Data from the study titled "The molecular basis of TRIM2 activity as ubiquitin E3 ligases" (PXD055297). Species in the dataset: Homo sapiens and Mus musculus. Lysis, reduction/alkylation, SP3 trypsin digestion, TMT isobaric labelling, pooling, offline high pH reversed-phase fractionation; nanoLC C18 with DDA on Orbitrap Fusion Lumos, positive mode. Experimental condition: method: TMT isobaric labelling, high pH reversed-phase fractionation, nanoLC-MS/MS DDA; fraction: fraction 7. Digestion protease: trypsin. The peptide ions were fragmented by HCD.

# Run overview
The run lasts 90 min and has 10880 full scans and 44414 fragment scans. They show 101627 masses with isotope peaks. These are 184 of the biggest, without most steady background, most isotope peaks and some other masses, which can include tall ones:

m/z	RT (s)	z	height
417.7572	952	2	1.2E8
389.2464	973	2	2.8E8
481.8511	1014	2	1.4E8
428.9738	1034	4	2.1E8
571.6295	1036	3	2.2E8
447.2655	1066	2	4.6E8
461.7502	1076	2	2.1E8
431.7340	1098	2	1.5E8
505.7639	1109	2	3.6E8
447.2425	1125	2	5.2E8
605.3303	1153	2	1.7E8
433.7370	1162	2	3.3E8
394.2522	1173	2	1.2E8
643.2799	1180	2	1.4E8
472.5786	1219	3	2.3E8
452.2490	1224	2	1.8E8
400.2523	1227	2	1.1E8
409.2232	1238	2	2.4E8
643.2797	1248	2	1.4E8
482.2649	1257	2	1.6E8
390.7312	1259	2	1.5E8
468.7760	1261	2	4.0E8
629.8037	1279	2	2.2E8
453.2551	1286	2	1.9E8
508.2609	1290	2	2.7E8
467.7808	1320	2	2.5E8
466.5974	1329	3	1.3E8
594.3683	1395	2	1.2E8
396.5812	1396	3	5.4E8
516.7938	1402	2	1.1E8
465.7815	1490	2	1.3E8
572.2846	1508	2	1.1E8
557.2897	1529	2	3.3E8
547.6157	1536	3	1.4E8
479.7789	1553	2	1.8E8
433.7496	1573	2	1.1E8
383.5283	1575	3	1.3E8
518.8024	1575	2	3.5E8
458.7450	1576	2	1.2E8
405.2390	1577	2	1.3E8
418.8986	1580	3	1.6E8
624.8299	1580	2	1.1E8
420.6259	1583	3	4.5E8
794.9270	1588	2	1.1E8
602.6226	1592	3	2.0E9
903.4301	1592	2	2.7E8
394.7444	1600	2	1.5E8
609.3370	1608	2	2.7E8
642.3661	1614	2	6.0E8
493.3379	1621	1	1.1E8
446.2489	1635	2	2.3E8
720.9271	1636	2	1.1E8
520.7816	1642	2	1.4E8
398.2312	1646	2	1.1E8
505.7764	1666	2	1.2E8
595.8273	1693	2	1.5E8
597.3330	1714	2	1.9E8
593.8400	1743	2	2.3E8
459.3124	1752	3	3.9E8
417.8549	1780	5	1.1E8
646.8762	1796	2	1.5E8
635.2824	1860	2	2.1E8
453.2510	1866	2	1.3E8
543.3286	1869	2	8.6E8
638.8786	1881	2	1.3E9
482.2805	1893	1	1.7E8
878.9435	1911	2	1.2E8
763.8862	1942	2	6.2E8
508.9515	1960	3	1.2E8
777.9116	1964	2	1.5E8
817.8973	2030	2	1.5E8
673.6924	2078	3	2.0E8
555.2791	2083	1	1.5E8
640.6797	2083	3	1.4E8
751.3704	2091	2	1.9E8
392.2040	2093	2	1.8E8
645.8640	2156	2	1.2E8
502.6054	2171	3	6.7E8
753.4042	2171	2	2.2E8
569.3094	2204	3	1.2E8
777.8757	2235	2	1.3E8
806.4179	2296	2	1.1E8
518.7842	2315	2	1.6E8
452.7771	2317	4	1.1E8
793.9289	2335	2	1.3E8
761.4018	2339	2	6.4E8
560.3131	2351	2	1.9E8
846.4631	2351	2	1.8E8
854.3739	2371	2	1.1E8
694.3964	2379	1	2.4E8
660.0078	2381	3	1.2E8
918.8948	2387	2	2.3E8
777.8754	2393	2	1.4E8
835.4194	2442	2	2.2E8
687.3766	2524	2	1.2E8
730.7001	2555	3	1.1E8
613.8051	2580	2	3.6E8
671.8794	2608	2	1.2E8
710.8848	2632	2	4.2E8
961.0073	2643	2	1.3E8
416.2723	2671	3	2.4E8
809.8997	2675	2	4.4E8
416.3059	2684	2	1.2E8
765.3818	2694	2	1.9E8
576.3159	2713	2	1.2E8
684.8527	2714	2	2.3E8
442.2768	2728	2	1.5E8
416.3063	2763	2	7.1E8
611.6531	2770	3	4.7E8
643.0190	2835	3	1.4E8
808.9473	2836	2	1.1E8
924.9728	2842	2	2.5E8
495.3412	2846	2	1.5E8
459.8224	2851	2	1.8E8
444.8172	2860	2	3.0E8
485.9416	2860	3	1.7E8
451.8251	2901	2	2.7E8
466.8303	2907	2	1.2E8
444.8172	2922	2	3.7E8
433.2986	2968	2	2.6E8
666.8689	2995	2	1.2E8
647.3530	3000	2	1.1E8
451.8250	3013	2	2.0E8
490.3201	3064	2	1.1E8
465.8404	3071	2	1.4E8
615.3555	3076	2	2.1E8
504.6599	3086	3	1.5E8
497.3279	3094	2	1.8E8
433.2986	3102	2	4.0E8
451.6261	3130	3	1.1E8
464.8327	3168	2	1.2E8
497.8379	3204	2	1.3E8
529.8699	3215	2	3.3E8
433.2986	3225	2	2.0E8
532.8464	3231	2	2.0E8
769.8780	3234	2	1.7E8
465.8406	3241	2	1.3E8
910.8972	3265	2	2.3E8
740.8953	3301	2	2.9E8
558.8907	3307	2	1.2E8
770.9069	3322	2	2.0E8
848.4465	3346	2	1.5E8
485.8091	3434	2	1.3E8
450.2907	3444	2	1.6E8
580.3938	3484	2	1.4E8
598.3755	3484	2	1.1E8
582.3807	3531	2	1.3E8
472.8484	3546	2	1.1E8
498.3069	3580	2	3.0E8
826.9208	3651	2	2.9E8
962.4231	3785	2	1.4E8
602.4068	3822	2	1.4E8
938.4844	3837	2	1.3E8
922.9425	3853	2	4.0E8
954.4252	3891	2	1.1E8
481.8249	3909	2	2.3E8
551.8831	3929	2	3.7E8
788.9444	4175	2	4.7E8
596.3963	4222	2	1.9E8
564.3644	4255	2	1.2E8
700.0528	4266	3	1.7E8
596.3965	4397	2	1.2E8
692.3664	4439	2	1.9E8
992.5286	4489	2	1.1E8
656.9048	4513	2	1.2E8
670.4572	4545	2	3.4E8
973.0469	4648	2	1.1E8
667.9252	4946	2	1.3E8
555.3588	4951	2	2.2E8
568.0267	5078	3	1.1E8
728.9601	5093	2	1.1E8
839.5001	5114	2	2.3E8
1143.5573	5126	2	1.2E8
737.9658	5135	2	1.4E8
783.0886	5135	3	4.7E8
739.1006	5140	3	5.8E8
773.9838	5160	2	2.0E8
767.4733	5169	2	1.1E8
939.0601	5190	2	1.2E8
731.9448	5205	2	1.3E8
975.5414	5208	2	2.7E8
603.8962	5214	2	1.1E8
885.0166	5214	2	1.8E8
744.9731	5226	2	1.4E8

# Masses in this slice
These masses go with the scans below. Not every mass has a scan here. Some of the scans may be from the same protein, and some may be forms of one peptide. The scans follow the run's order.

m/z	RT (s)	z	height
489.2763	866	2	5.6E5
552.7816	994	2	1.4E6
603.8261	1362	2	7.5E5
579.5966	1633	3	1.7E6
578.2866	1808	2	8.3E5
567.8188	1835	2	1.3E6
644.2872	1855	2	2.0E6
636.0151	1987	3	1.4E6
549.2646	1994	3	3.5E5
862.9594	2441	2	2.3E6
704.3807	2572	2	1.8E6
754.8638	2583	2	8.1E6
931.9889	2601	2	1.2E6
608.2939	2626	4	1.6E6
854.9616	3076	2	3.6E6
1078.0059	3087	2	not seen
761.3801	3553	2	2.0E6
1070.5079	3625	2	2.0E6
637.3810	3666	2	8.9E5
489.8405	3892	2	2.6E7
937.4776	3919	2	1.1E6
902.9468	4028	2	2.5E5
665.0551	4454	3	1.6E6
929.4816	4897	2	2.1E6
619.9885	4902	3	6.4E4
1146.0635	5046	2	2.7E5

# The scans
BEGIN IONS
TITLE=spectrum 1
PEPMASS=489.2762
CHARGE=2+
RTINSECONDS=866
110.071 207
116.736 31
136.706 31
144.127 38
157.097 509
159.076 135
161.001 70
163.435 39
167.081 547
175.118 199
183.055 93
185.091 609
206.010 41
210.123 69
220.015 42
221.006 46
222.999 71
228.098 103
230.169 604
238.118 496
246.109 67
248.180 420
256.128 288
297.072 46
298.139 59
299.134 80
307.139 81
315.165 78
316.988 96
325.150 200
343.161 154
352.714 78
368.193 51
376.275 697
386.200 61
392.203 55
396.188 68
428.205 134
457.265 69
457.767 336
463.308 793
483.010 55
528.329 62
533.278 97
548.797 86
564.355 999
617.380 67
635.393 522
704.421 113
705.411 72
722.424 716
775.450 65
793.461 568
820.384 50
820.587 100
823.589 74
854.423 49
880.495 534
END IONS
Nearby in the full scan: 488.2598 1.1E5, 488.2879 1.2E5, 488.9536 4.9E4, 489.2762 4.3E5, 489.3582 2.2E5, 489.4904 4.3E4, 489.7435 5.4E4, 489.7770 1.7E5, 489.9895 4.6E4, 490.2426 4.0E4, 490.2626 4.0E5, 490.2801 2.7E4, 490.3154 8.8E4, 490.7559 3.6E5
Putative peptide: no confident match

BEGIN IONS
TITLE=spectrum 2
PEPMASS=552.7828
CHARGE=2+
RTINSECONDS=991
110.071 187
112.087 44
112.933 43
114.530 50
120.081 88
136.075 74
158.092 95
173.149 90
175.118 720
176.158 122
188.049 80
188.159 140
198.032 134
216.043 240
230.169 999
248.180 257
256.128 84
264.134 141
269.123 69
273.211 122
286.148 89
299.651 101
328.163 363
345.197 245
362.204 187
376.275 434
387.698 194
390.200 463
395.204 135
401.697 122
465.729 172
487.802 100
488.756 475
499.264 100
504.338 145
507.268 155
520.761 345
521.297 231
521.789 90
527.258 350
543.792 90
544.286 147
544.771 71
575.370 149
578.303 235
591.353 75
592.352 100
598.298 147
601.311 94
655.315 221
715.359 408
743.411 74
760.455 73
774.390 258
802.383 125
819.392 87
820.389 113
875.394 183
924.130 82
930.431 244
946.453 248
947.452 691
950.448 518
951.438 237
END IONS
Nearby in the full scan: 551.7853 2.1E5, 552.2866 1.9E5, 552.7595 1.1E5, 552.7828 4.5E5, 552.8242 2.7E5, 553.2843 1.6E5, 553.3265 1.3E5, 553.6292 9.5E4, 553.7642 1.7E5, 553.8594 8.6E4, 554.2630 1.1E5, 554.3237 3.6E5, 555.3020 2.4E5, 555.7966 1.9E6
Putative peptide: [+229.1629]-C[+57.0215]HAGFQR (0.99)
Identified fragments:
ion	m/z
imm. H	110.071
imm. R-NH3	112.087
imm. F	120.081
y1-NH3	158.092
y1	175.118
intact tag	230.169
y2-NH3	286.148
b4 2+	328.163
a1	362.204
b1	390.200
b5 2+	401.697
b6 2+	465.729
a2	499.264
y4	507.268
b2	527.258
y5	578.303
b3	598.298
b4	655.315
y6	715.359
a5	774.390
b5	802.383
b6	930.431

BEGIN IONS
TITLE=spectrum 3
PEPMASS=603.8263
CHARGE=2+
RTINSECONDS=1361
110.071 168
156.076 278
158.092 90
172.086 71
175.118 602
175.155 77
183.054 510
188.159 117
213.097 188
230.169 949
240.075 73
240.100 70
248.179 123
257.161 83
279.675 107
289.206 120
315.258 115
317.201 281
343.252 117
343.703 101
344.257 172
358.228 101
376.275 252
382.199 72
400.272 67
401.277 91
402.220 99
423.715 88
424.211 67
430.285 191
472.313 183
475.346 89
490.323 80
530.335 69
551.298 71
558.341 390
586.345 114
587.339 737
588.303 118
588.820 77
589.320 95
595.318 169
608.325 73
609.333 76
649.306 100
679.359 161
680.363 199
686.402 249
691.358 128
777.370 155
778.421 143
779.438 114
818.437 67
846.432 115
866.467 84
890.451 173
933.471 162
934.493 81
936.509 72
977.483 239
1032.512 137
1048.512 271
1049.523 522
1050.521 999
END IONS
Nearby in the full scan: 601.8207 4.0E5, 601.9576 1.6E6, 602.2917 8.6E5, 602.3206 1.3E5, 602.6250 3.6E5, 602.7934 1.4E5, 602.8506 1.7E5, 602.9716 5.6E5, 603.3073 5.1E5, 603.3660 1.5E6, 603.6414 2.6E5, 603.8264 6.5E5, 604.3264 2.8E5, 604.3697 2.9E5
Putative peptide: [+229.1629]-SIQQC[+57.0215]SVR (0.99)
Identified fragments:
ion	m/z
y1-NH3	158.092
y1	175.118
intact tag	230.169
y2-NH3	257.161
a1	289.206
b1	317.201
b2	430.285
b3	558.341
precursor-NH3 2+	595.318
y5	649.306
b4	686.402
y6	777.370
a5	818.437
b5	846.432
y7	890.451
b6	933.471

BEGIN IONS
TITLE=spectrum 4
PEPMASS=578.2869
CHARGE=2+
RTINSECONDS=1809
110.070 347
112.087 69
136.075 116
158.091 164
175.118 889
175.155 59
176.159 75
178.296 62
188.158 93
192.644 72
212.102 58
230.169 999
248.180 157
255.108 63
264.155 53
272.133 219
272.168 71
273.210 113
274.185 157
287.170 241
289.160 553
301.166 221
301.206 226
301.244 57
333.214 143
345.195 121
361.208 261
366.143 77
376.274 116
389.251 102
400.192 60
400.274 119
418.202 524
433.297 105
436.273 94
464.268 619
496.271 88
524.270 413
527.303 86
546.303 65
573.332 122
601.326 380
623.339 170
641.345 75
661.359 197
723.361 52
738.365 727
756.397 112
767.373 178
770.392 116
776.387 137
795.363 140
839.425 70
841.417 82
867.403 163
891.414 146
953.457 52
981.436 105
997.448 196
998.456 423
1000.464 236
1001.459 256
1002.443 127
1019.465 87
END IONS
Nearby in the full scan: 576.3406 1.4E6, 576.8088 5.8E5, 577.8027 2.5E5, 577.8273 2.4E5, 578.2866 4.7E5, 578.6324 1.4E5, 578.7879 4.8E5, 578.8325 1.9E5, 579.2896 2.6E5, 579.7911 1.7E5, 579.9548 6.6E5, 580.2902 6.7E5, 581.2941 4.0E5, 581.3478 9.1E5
Putative peptide: [+229.1629]-MYVDENR (0.99)
Identified fragments:
ion	m/z
imm. R-NH3	112.087
imm. Y	136.075
y1-NH3	158.091
y1	175.118
intact tag	230.169
y2-NH3	272.133
y2	289.160
a1	333.214
b1	361.208
y3-H2O	400.192
y3	418.202
a2	496.271
b2	524.270
b3	623.339
b4	738.365
y6	795.363
b5	867.403

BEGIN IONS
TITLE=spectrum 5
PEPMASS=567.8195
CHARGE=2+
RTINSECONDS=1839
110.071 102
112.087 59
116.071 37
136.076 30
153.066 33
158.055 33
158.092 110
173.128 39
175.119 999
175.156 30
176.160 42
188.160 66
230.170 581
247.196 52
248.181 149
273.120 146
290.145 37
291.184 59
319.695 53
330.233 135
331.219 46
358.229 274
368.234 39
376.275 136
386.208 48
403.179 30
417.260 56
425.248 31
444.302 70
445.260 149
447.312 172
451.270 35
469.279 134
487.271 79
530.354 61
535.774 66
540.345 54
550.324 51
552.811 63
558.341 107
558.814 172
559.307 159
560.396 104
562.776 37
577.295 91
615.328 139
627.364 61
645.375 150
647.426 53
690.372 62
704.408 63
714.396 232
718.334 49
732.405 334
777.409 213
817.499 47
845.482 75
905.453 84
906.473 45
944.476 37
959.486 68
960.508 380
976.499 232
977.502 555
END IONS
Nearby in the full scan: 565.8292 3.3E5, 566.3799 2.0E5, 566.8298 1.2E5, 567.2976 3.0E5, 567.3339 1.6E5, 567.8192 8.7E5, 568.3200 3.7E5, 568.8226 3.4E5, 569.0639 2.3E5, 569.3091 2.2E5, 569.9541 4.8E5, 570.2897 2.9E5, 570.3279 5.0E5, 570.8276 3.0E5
Putative peptide: [+229.1629]-QSLSSIDR (0.99)
Identified fragments:
ion	m/z
imm. R-NH3	112.087
y1-NH3	158.092
y1	175.119
intact tag	230.170
y2-NH3	273.120
y2	290.145
a1	330.233
b1	358.229
y3-NH3	386.208
internal SSID	403.179
a2	417.260
b2	445.260
a3	530.354
b3	558.341
precursor-H2O 2+	558.814
precursor-NH3 2+	559.307
y5	577.295
b4-H2O	627.364
b4	645.375
y6	690.372
a5	704.408
b5-H2O	714.396
b5	732.405
y7	777.409
a6	817.499
b6	845.482
b7	960.508

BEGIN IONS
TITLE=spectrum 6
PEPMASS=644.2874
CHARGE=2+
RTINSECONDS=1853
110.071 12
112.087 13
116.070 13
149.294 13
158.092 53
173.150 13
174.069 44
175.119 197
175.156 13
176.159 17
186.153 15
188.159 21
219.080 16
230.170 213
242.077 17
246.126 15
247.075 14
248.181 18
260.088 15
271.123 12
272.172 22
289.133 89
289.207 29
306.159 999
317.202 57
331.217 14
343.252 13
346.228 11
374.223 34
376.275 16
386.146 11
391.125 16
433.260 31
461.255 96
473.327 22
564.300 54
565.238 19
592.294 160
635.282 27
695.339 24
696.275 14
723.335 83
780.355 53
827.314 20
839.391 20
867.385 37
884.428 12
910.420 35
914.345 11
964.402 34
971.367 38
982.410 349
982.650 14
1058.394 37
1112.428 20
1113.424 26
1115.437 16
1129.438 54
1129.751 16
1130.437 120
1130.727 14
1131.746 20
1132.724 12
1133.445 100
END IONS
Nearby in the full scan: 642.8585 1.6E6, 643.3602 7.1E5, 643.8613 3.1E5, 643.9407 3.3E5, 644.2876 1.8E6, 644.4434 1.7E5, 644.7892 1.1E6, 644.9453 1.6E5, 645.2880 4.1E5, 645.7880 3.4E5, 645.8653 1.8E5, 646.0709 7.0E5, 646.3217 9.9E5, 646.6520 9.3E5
Putative peptide: [+229.1629]-SGSMMGSDMR (0.99)
Identified fragments:
ion	m/z
imm. R-NH3	112.087
y1-NH3	158.092
y1	175.119
internal SM	219.080
intact tag	230.170
internal GSD-H2O	242.077
internal DM	247.075
internal GSD	260.088
y2-NH3	289.133
a1	289.207
y2	306.159
b1	317.202
a2	346.228
b2	374.223
internal MGSD	391.125
a3	433.260
b3	461.255
a4	564.300
y5	565.238
b4	592.294
precursor-H2O 2+	635.282
a5	695.339
y6	696.275
b5	723.335
b6	780.355
y7	827.314
a7	839.391
b7	867.385
y8	914.345
b8-H2O	964.402
y9	971.367
b8	982.410

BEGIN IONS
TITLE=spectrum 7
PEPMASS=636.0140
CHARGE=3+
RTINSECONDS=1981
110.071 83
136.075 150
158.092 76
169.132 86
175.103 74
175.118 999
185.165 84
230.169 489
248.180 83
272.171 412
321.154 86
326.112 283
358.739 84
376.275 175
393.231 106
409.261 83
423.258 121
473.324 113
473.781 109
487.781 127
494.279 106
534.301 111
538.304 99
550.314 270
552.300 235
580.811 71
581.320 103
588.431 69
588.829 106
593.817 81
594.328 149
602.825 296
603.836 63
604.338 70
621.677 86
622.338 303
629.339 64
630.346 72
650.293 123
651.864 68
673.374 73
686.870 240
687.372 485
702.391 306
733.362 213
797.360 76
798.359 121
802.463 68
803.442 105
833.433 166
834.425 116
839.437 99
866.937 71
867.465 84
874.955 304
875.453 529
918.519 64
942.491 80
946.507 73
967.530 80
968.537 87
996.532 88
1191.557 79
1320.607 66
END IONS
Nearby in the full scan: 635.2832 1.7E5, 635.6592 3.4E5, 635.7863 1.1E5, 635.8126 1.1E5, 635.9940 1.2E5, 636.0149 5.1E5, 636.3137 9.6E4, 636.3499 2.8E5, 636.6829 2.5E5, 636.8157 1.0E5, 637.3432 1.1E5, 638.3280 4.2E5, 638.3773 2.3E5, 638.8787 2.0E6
Putative peptide: [+229.1629]-K[+229.1629]EEEETPAPVYR (0.99)
Identified fragments:
ion	m/z
imm. Y	136.075
y1-NH3	158.092
y1	175.118
intact tag	230.169
y2-NH3	321.154
b2 2+	358.739
b3 2+	423.258
b4 2+	487.781
y4	534.301
b5 2+	552.300
b6-H2O 2+	593.817
b6 2+	602.825
precursor-NH3 3+	630.346
b8 2+	686.870
y6	702.391
y7	803.442

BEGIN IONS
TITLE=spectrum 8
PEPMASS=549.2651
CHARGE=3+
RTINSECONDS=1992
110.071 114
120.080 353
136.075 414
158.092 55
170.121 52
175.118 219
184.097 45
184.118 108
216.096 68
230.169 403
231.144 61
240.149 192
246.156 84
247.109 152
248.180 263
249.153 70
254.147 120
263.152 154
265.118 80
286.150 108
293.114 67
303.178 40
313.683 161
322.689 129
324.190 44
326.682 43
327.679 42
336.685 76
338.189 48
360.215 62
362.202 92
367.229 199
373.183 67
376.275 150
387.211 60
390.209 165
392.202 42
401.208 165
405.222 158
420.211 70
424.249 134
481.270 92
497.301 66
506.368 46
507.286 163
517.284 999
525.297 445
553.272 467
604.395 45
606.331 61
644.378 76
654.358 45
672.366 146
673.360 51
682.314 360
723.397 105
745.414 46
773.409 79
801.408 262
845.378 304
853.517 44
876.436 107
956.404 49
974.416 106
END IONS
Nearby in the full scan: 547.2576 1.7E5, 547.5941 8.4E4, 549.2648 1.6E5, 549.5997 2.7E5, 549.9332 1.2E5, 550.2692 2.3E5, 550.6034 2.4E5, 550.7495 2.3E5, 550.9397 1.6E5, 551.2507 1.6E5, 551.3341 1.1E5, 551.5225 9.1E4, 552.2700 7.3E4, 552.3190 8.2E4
Putative peptide: [+229.1629]-HGTFEYEYSQR (0.99)
Identified fragments:
ion	m/z
imm. H	110.071
imm. F	120.080
imm. Y	136.075
y1-NH3	158.092
y1	175.118
b1 2+	184.118
internal SQ	216.096
intact tag	230.169
b3-H2O 2+	254.147
b3 2+	263.152
internal EY-CO	265.118
y2-NH3	286.150
internal EY	293.114
y2	303.178
b4-H2O 2+	327.679
b4 2+	336.685
b1	367.229
y3-NH3	373.183
y3	390.209
b5-H2O 2+	392.202
b5 2+	401.208
b2	424.249
a3	497.301
b3-H2O	507.286
b3	525.297
y4	553.272
b4-H2O	654.358
b4	672.366
y5	682.314
a5	773.409
b5	801.408
y6	845.378
y7-H2O	956.404
y7	974.416

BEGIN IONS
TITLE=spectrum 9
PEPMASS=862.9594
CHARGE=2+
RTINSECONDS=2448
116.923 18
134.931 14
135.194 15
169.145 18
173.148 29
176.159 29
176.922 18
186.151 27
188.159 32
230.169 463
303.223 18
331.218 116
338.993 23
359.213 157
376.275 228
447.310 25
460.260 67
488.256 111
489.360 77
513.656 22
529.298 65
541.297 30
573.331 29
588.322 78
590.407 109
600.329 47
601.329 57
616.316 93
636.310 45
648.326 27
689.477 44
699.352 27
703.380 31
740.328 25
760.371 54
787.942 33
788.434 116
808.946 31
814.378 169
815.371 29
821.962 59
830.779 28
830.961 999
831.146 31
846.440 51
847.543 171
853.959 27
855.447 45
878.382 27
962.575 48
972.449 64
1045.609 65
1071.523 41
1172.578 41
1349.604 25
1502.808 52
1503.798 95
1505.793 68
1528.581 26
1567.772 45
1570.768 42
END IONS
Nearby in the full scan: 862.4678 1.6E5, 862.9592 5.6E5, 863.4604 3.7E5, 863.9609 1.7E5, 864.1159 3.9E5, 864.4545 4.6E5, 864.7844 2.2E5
Putative peptide: [+229.1629]-EEQM[+15.9949]DGTVTLK[+229.1629] (0.99)
Identified fragments:
ion	m/z
intact tag	230.169
a1	331.218
b1	359.213
y1	376.275
a2	460.260
b2	488.256
y2	489.360
a3	588.322
y3	590.407
b3	616.316
y4	689.477
b4-CH4SO	699.352
b5-CH4SO	814.378
precursor-CH4SO 2+	830.961
y6	847.543
precursor-H2O 2+	853.959
b5	878.382
y7	962.575
b7-CH4SO	972.449
y8-CH4SO	1045.609

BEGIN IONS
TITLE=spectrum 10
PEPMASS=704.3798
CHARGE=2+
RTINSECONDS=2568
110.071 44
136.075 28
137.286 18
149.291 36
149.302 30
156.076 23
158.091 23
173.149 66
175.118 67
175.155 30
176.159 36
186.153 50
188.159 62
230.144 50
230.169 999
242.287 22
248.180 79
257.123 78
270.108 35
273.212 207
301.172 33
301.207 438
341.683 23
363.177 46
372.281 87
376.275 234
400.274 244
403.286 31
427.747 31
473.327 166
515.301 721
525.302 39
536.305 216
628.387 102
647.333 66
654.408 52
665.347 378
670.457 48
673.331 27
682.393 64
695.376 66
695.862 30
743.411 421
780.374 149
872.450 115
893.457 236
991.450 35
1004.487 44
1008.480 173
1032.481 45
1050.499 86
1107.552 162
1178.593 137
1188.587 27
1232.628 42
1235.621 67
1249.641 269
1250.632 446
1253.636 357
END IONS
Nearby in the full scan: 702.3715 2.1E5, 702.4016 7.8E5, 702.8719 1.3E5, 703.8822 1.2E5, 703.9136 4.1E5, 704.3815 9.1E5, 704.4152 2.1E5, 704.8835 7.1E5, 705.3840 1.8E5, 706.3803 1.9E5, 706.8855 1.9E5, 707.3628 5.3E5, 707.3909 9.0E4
Putative peptide: [+229.1629]-AVDIDEC[+57.0215]K[+229.1629] (0.99)
Identified fragments:
ion	m/z
intact tag	230.169
a1	273.212
b1	301.207
a2	372.281
y1	376.275
b2	400.274
b3	515.301
y2	536.305
b4	628.387
y3-H2O	647.333
y3	665.347
precursor-H2O 2+	695.376
precursor-NH3 2+	695.862
b5	743.411
y4	780.374
b6	872.450
y5	893.457
y6-NH3	991.450
a7	1004.487
y6	1008.480
b7	1032.481
y7	1107.552

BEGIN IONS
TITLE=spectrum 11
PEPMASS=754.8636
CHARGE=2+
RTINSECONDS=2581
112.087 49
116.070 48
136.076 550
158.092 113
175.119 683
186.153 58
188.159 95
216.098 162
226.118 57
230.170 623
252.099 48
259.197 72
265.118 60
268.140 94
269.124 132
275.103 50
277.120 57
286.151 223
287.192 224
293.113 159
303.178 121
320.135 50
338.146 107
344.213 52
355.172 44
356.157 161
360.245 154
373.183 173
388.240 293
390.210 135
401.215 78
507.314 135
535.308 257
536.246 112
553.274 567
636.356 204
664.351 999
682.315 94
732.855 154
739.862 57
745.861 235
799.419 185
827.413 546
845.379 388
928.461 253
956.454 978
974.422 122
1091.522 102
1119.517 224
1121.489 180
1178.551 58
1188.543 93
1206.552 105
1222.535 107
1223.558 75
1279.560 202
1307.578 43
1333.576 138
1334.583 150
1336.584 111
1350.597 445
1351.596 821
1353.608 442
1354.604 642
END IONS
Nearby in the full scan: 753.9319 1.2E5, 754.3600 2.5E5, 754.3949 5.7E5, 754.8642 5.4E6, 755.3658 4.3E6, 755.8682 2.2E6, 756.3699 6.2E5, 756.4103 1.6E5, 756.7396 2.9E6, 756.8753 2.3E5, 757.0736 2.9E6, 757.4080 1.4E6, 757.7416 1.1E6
Relative to scan 8, this peptide measures about 137.06 Da lighter. Recurring here: that scan's y1, y2, y3, y4, y5, y6 and y7. Shifted by that mass: scan 8's b2 to 287.192 (b1 here), b3 to 388.240 (b2 here), b4 to 535.308 (b3 here), b5 to 664.351 (b4 here).
Putative peptide: [+229.1629]-GTFEYEYSQR (0.99)
Identified fragments:
ion	m/z
imm. R-NH3	112.087
imm. Y	136.076
y1-NH3	158.092
y1	175.119
internal SQ	216.098
intact tag	230.170
a1	259.197
internal EY-CO	265.118
internal EY-H2O	275.103
internal FE	277.120
y2-NH3	286.151
b1	287.192
internal EY	293.113
y2	303.178
a2	360.245
y3-NH3	373.183
b2	388.240
y3	390.210
a3	507.314
b3	535.308
y4-NH3	536.246
y4	553.274
a4	636.356
b4	664.351
y5	682.315
precursor-H2O 2+	745.861
a5	799.419
b5	827.413
y6	845.379
a6	928.461
b6	956.454
y7	974.422
a7	1091.522
b7	1119.517
y8	1121.489
a8	1178.551
b8-H2O	1188.543
b8	1206.552
y9	1222.535

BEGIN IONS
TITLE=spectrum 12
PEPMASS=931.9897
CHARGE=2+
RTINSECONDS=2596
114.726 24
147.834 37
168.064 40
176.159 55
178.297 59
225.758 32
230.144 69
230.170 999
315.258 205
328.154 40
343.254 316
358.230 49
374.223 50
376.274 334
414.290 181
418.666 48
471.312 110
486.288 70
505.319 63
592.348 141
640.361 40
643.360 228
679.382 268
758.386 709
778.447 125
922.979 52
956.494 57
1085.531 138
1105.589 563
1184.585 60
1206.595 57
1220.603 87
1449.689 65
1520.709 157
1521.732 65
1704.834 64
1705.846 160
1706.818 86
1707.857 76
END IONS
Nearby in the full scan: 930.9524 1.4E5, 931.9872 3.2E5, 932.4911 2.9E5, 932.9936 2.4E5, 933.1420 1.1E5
Putative peptide: [+229.1629]-IAGGDDPTEVSSEK[+229.1629] (0.99)
Identified fragments:
ion	m/z
intact tag	230.170
a1	315.258
b1	343.254
y1	376.274
b2	414.290
b3	471.312
y2	505.319
y3	592.348
b5	643.360
y4	679.382
b6	758.386
y5	778.447
precursor-H2O 2+	922.979
b8	956.494
b9	1085.531
y8	1105.589
b10	1184.585
y12	1449.689
y13	1520.709

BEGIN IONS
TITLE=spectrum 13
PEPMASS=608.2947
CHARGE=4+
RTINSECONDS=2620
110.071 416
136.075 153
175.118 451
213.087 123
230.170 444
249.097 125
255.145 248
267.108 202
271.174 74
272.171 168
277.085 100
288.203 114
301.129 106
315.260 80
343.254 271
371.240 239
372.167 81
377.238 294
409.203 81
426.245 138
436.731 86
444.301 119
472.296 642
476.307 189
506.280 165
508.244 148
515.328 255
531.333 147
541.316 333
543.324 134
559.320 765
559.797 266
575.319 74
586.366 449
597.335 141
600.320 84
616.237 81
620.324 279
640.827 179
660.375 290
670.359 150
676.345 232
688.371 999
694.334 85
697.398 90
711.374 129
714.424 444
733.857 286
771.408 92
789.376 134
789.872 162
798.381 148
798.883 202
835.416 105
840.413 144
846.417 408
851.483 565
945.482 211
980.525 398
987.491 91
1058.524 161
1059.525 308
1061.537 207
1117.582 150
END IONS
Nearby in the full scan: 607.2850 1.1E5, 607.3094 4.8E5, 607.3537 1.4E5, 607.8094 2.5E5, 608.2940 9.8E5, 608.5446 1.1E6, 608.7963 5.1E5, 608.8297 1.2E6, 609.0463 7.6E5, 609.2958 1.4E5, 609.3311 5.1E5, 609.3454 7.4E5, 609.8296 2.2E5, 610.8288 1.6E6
Putative peptide: [+229.1629]-LESEM[+15.9949]EDAYHEHQANLLR (0.99)
Identified fragments:
ion	m/z
imm. H	110.071
imm. Y	136.075
y1	175.118
intact tag	230.170
internal HE-H2O	249.097
internal HE	267.108
y2-NH3	271.174
internal EM[+15.9949]	277.085
y2	288.203
internal YH	301.129
a1	315.260
b1	343.254
internal AYH	372.167
y7 2+	426.245
a2	444.301
b2	472.296
y4	515.328
a3	531.333
b3-H2O	541.316
y5	586.366
y10 2+	640.827
a4	660.375
b4-H2O	670.359
y11 2+	676.345
b4	688.371
y6-NH3	697.398
y6	714.424
y12 2+	733.857
b5-CH4SO	771.408
y13-H2O 2+	789.376
y13-NH3 2+	789.872
y13 2+	798.381
y13 2+ 13C	798.883
y7	851.483
y8	980.525
y9	1117.582

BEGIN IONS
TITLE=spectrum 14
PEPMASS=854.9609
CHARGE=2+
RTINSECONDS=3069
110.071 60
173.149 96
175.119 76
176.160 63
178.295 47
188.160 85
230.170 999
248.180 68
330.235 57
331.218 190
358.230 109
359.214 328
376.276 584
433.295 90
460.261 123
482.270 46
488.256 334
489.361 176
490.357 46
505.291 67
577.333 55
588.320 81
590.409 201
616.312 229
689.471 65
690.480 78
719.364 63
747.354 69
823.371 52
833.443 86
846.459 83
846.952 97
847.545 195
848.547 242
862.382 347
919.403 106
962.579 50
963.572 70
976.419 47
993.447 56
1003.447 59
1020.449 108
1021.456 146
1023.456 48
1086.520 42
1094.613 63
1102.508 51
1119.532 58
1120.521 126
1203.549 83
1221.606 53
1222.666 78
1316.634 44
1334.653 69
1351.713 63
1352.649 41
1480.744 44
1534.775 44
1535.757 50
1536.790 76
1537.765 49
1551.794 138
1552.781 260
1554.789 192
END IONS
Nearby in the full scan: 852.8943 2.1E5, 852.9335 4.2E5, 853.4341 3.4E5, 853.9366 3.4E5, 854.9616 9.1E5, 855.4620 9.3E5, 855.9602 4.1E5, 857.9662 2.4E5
Compared with scan 9, this peptide measures about 16.00 Da lighter. The peaks in common include that scan's b2, b3, y1, y2, y3, y4, y6 and y7. Moved by the same mass: that scan's b5 to 862.382.
Putative peptide: [+229.1629]-EEQMDGTVTLK[+229.1629] (0.99)
Identified fragments:
ion	m/z
intact tag	230.170
a1	331.218
b1	359.214
y1	376.276
a2	460.261
b2	488.256
y2	489.361
a3	588.320
y3	590.409
b3	616.312
y4	689.471
a4	719.364
b4	747.354
precursor-NH3 2+	846.459
y6	847.545
b5	862.382
b6	919.403
y7	962.579
b7	1020.449
b8	1119.532
b9-NH3	1203.549
b10-NH3	1316.634

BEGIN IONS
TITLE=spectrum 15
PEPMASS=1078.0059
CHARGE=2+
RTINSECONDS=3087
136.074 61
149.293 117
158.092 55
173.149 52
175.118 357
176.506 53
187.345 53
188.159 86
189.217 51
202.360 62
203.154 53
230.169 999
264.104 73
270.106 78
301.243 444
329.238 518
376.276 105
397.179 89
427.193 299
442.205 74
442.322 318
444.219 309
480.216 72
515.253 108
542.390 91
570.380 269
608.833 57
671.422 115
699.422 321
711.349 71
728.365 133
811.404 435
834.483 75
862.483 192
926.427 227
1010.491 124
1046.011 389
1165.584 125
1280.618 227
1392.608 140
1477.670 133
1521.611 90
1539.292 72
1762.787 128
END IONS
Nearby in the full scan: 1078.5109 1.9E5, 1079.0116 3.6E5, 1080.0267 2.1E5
Putative peptide: [+229.1629]-VLQEYTSDDM[+15.9949]NVAPGDR (0.90)
Identified fragments:
ion	m/z
imm. Y	136.074
y1-NH3	158.092
y1	175.118
intact tag	230.169
internal PGD	270.106
a1	301.243
b1	329.238
y4-NH3	427.193
b2	442.322
y4	444.219
y5	515.253
a3	542.390
b3	570.380
a4	671.422
b4	699.422
y7	728.365
y8-CH4SO	811.404
a5	834.483
b5	862.483
y9-CH4SO	926.427
precursor-CH4SO 2+	1046.011
b8	1165.584
b9	1280.618
y16-CH4SO	1762.787

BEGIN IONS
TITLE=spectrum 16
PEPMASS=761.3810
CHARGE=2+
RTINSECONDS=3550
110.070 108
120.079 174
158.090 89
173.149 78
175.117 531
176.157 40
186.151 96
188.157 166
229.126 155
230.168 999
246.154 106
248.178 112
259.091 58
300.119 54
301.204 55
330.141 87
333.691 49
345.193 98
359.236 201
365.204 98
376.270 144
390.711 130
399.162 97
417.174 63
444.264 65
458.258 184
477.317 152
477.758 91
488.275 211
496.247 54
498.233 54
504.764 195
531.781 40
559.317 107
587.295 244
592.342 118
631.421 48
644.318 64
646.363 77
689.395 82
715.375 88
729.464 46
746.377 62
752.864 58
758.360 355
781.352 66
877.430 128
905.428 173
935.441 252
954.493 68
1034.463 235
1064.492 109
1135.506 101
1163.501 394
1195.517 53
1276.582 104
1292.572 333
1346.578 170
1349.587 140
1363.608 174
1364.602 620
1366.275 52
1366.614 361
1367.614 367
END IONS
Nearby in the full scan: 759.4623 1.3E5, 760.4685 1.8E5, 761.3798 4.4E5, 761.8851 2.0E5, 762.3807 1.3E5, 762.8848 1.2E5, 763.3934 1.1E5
Putative peptide: [+229.1629]-PMEGNFEEIAR (0.99)
Identified fragments:
ion	m/z
imm. F	120.079
y1-NH3	158.090
y1	175.117
y2-NH3	229.126
intact tag	230.168
y2	246.154
y3	359.236
b2	458.258
y4	488.275
b3	587.295
b4	644.318
y6-H2O	746.377
precursor-NH3 2+	752.864
b5	758.360
a6	877.430
b6	905.428
y8	935.441
b7	1034.463
y9	1064.492
a8	1135.506
b8	1163.501
y10	1195.517
b9	1276.582

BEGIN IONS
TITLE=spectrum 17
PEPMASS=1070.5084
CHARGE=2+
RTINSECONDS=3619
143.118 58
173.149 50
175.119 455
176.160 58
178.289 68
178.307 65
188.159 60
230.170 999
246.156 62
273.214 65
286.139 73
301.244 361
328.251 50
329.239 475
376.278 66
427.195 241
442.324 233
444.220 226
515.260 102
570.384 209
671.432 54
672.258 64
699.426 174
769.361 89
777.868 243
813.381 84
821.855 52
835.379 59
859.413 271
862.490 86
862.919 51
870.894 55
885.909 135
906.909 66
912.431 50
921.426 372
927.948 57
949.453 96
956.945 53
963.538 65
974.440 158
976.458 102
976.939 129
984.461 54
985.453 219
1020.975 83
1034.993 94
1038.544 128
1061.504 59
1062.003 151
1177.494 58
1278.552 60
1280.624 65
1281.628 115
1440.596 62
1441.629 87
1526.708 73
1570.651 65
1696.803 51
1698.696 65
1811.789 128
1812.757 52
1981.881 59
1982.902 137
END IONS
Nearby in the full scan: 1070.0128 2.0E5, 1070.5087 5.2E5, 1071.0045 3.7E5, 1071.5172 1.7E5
Putative peptide: unidentified

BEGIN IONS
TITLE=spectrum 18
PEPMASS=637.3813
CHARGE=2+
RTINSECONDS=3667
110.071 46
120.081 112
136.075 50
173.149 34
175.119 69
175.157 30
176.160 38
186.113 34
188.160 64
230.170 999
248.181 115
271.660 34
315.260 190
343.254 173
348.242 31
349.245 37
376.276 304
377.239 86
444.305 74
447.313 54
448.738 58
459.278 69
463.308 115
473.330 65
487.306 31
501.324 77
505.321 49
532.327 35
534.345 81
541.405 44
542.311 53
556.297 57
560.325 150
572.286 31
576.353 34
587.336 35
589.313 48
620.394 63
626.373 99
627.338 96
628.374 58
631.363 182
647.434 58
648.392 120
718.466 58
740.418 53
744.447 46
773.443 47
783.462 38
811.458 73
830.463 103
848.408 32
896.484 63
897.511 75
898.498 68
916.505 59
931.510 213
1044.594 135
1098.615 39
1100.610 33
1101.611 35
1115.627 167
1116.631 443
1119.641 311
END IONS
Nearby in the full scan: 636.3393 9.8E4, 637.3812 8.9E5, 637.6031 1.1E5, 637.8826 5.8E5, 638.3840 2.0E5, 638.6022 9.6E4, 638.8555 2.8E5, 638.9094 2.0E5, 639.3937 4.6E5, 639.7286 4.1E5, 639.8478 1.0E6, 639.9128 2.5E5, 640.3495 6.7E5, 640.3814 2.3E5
Putative peptide: [+229.1629]-LTGFYSK[+229.1629] (0.99)
Identified fragments:
ion	m/z
imm. F	120.081
imm. Y	136.075
intact tag	230.170
a1	315.260
b1	343.254
y1	376.276
b2	444.305
y2	463.308
a3	473.330
b3	501.324
a4	620.394
y3	626.373
precursor-H2O 2+	628.374
b4	648.392
y4	773.443
a5	783.462
b5	811.458
y5	830.463
b6	898.498
y6	931.510

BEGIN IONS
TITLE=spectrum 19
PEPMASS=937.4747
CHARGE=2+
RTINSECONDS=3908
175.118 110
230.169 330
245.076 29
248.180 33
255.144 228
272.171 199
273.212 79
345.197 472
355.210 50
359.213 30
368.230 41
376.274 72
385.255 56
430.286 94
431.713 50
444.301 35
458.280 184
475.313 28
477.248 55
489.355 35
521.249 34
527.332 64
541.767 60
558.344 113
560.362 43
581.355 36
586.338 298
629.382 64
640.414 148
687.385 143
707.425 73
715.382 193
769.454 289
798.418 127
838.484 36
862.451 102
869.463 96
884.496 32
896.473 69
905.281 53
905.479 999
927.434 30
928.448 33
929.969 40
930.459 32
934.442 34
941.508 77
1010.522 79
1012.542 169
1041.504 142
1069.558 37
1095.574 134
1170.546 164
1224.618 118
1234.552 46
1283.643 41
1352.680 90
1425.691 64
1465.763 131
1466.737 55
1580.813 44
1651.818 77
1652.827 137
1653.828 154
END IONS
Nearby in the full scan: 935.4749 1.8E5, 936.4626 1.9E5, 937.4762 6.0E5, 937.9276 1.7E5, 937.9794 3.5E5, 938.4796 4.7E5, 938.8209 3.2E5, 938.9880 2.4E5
Putative peptide: [+229.1629]-DLQEM[+15.9949]AGDEIAALPR (0.99)
Identified fragments:
ion	m/z
y1	175.118
intact tag	230.169
y2-NH3	255.144
y2	272.171
b1	345.197
y3-NH3	368.230
y3	385.255
a2	430.286
b2	458.280
y5	527.332
a3	558.344
b3	586.338
y6	640.414
a4	687.385
b4	715.382
y7	769.454
b5-CH4SO	798.418
precursor-CH4SO 2+	905.479
y9	941.508
y10	1012.542
b8-CH4SO	1041.504
y11-CH4SO	1095.574
b9-CH4SO	1170.546
y12-CH4SO	1224.618
b9	1234.552
y13-CH4SO	1352.680
y14-CH4SO	1465.763

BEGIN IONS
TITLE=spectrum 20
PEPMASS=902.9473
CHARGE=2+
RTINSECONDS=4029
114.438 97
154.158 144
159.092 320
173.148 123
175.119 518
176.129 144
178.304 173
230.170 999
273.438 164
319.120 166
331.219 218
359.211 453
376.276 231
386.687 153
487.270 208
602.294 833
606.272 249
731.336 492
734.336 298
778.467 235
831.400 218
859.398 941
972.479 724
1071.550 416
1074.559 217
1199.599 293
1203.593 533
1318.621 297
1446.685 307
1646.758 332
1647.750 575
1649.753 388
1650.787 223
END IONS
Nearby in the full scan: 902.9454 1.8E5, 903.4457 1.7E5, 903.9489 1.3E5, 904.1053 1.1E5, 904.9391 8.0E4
Putative peptide: [+229.1629]-EQDEQLVQWMNR (0.99)
Identified fragments:
ion	m/z
imm. W	159.092
y1	175.119
intact tag	230.170
a1	331.219
b1	359.211
b2	487.270
b3	602.294
y4	606.272
b4	731.336
y5	734.336
a5	831.400
b5	859.398
b6	972.479
b7	1071.550
y8	1074.559
b8	1199.599
y9	1203.593
y10	1318.621
y11	1446.685

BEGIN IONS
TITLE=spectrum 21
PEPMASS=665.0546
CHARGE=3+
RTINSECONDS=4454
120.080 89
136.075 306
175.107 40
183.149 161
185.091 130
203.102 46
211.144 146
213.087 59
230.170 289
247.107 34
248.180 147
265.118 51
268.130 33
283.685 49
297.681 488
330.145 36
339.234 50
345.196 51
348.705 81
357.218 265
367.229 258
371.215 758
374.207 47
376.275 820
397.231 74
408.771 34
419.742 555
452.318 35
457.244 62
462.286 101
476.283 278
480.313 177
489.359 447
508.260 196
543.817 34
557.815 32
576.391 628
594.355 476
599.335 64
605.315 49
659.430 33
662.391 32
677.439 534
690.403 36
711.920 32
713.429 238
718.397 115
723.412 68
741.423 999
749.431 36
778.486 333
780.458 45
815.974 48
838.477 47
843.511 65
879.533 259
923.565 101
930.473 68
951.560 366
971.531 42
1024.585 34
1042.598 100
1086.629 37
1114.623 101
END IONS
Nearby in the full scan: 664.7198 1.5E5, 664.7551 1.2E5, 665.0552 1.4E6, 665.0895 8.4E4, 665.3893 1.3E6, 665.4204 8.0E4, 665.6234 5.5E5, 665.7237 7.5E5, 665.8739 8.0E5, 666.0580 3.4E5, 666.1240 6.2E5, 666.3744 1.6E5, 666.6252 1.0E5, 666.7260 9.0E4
Putative peptide: [+229.1629]-HINFPLYTTTSIK[+229.1629] (0.99)
Identified fragments:
ion	m/z
imm. F	120.080
imm. Y	136.075
internal TT-CO	175.107
internal PL-CO	183.149
internal TT-H2O	185.091
internal TT	203.102
internal PL	211.144
intact tag	230.170
internal YT-H2O	247.107
internal YT	265.118
b3 2+	297.681
a1	339.234
b1	367.229
b4 2+	371.215
internal PLY	374.207
y1	376.275
b5 2+	419.742
a2	452.318
b6 2+	476.283
b2	480.313
y2	489.359
b7 2+	557.815
y3	576.391
b3	594.355
b8-H2O 2+	599.335
y4-H2O	659.430
y4	677.439
a4	713.429
b4-H2O	723.412
b4	741.423
y5	778.486
b5	838.477
y6	879.533
a6	923.565
b6	951.560
y7-H2O	1024.585
y7	1042.598
a7	1086.629
b7	1114.623

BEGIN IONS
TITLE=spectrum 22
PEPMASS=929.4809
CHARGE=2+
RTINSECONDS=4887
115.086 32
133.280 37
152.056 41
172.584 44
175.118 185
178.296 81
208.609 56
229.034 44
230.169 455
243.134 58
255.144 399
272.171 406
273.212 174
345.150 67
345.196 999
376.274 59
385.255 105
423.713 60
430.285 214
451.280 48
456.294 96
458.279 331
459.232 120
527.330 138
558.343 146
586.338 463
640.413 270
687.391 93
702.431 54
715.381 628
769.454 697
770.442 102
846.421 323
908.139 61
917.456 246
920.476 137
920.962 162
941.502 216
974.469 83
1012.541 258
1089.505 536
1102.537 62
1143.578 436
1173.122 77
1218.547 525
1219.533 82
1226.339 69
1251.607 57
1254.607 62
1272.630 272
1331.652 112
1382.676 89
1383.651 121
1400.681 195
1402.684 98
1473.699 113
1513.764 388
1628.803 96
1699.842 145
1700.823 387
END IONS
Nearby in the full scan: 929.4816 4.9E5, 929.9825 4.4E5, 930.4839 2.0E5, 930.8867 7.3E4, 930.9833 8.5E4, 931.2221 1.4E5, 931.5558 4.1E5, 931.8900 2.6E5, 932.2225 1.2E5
Against scan 19, the neutral mass is about 15.99 Da lighter. The peaks in common include that scan's y1, y2, y3, y5, y6, y7, y9 and y10. Moved by the same mass: scan 19's b9 to 1218.547.
Putative peptide: [+229.1629]-DLQEMAGDEIAALPR (0.99)
Identified fragments:
ion	m/z
y1	175.118
intact tag	230.169
internal EI	243.134
y2-NH3	255.144
y2	272.171
b1	345.196
y3	385.255
a2	430.285
y4	456.294
b2	458.279
y5	527.330
a3	558.343
b3	586.338
y6	640.413
b4	715.381
y7	769.454
b5	846.421
b6	917.456
precursor-H2O 2+	920.476
precursor-NH3 2+	920.962
y9	941.502
y10	1012.541
b8	1089.505
y11	1143.578
b9	1218.547
y12-H2O	1254.607
y12	1272.630
y13-H2O	1382.676
y13-NH3	1383.651
y13	1400.681
b12	1473.699
y14	1513.764

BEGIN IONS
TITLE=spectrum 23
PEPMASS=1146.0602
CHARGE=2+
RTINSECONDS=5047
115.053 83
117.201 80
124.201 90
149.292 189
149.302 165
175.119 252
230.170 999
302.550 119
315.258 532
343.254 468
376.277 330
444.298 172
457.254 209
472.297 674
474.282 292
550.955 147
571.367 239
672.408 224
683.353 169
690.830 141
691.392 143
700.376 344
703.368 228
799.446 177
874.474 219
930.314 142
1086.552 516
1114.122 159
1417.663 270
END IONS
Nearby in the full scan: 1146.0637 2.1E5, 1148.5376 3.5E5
Putative peptide: [+229.1629]-LEVTSDSEDASEVPEWLR (0.99)
Identified fragments:
ion	m/z
y1	175.119
intact tag	230.170
a1	315.258
b1	343.254
a2	444.298
y3-NH3	457.254
b2	472.297
y3	474.282
b3	571.367
b4	672.408
y5-NH3	683.353
y5	700.376
y6	799.446
b6	874.474
y9	1086.552
y12	1417.663

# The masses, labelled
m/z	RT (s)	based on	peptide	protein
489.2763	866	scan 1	unknown	-
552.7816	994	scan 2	[+229.1629]-C[+57.0215]HAGFQR	Fbn2
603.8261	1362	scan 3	[+229.1629]-SIQQC[+57.0215]SVR	Fbn2
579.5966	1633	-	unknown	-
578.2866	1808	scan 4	[+229.1629]-MYVDENR	Arfgef2
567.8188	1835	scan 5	[+229.1629]-QSLSSIDR	Arfgef2
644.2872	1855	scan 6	[+229.1629]-SGSMMGSDMR	Sfpq
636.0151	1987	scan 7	[+229.1629]-K[+229.1629]EEEETPAPVYR	Herc2
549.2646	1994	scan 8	[+229.1629]-HGTFEYEYSQR	Sfpq
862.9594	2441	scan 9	[+229.1629]-EEQM[+15.9949]DGTVTLK[+229.1629]	Ddb1
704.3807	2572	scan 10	[+229.1629]-AVDIDEC[+57.0215]K[+229.1629]	Fbn2
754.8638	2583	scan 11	[+229.1629]-GTFEYEYSQR	Sfpq
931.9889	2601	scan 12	[+229.1629]-IAGGDDPTEVSSEK[+229.1629]	Kif13b
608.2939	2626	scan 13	[+229.1629]-LESEM[+15.9949]EDAYHEHQANLLR	Sfpq
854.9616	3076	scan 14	[+229.1629]-EEQMDGTVTLK[+229.1629]	Ddb1
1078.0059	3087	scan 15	[+229.1629]-VLQEYTSDDM[+15.9949]NVAPGDR	Arfgef2
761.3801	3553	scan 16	[+229.1629]-PMEGNFEEIAR	Ddb1
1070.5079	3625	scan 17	unknown	-
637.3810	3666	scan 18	[+229.1629]-LTGFYSK[+229.1629]	Mtnd5 (or a close relative)
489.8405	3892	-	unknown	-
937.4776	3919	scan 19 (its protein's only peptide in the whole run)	[+229.1629]-DLQEM[+15.9949]AGDEIAALPR	Mrps14 (rests on one peptide)
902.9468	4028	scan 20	[+229.1629]-EQDEQLVQWMNR	Herc2
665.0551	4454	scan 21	[+229.1629]-HINFPLYTTTSIK[+229.1629]	Mtnd5
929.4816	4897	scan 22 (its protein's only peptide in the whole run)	[+229.1629]-DLQEMAGDEIAALPR	Mrps14 (rests on one peptide)
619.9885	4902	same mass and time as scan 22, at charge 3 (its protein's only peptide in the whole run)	[+229.1629]-DLQEMAGDEIAALPR	Mrps14 (rests on one peptide)
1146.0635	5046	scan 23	[+229.1629]-LEVTSDSEDASEVPEWLR	Kif13b

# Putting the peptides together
- Scans 2, 3 and 10: 3 peptides of Fibrillin-2 (Fbn2, Q61555). These scans cover residues 145-152, 553-559 and 1799-1806 of its 2907 residues.
- Scans 4, 5 and 15: 3 peptides of Brefeldin A-inhibited guanine nucleotide-exchange protein 2 (Arfgef2, A2A5R2). These scans cover residues 1314-1330, 1517-1524 and 1676-1682 of its 1792 residues.
- Scans 6, 8, 11 and 13: 4 peptides of Splicing factor, proline- and glutamine-rich (Sfpq, Q8VIJ6). These scans cover residues 475-485, 511-528 and 646-655 of its 699 residues.
- Scans 7 and 20: 2 peptides of E3 ubiquitin-protein ligase HERC2 (Herc2, Q4U2R1). These scans cover residues 83-94 and 3930-3941 of its 4836 residues.
- Scans 9, 14 and 16: 2 peptides of DNA damage-binding protein 1 (Ddb1, Q3U1J4). These scans cover residues 288-298 and 937-947 of its 1140 residues.
- Scans 12 and 23: 2 peptides of Kinesin family member 13B (Kif13b, A0A286YCV9). These scans cover residues 848-861 and 1705-1722 of its 1847 residues.
- Scans 18 and 21: 2 peptides of NADH-ubiquinone oxidoreductase chain 5 (Mtnd5, P03921). These scans cover residues 29-41 and 386-392 of its 607 residues. 1 of the peptides could also come from a close relative.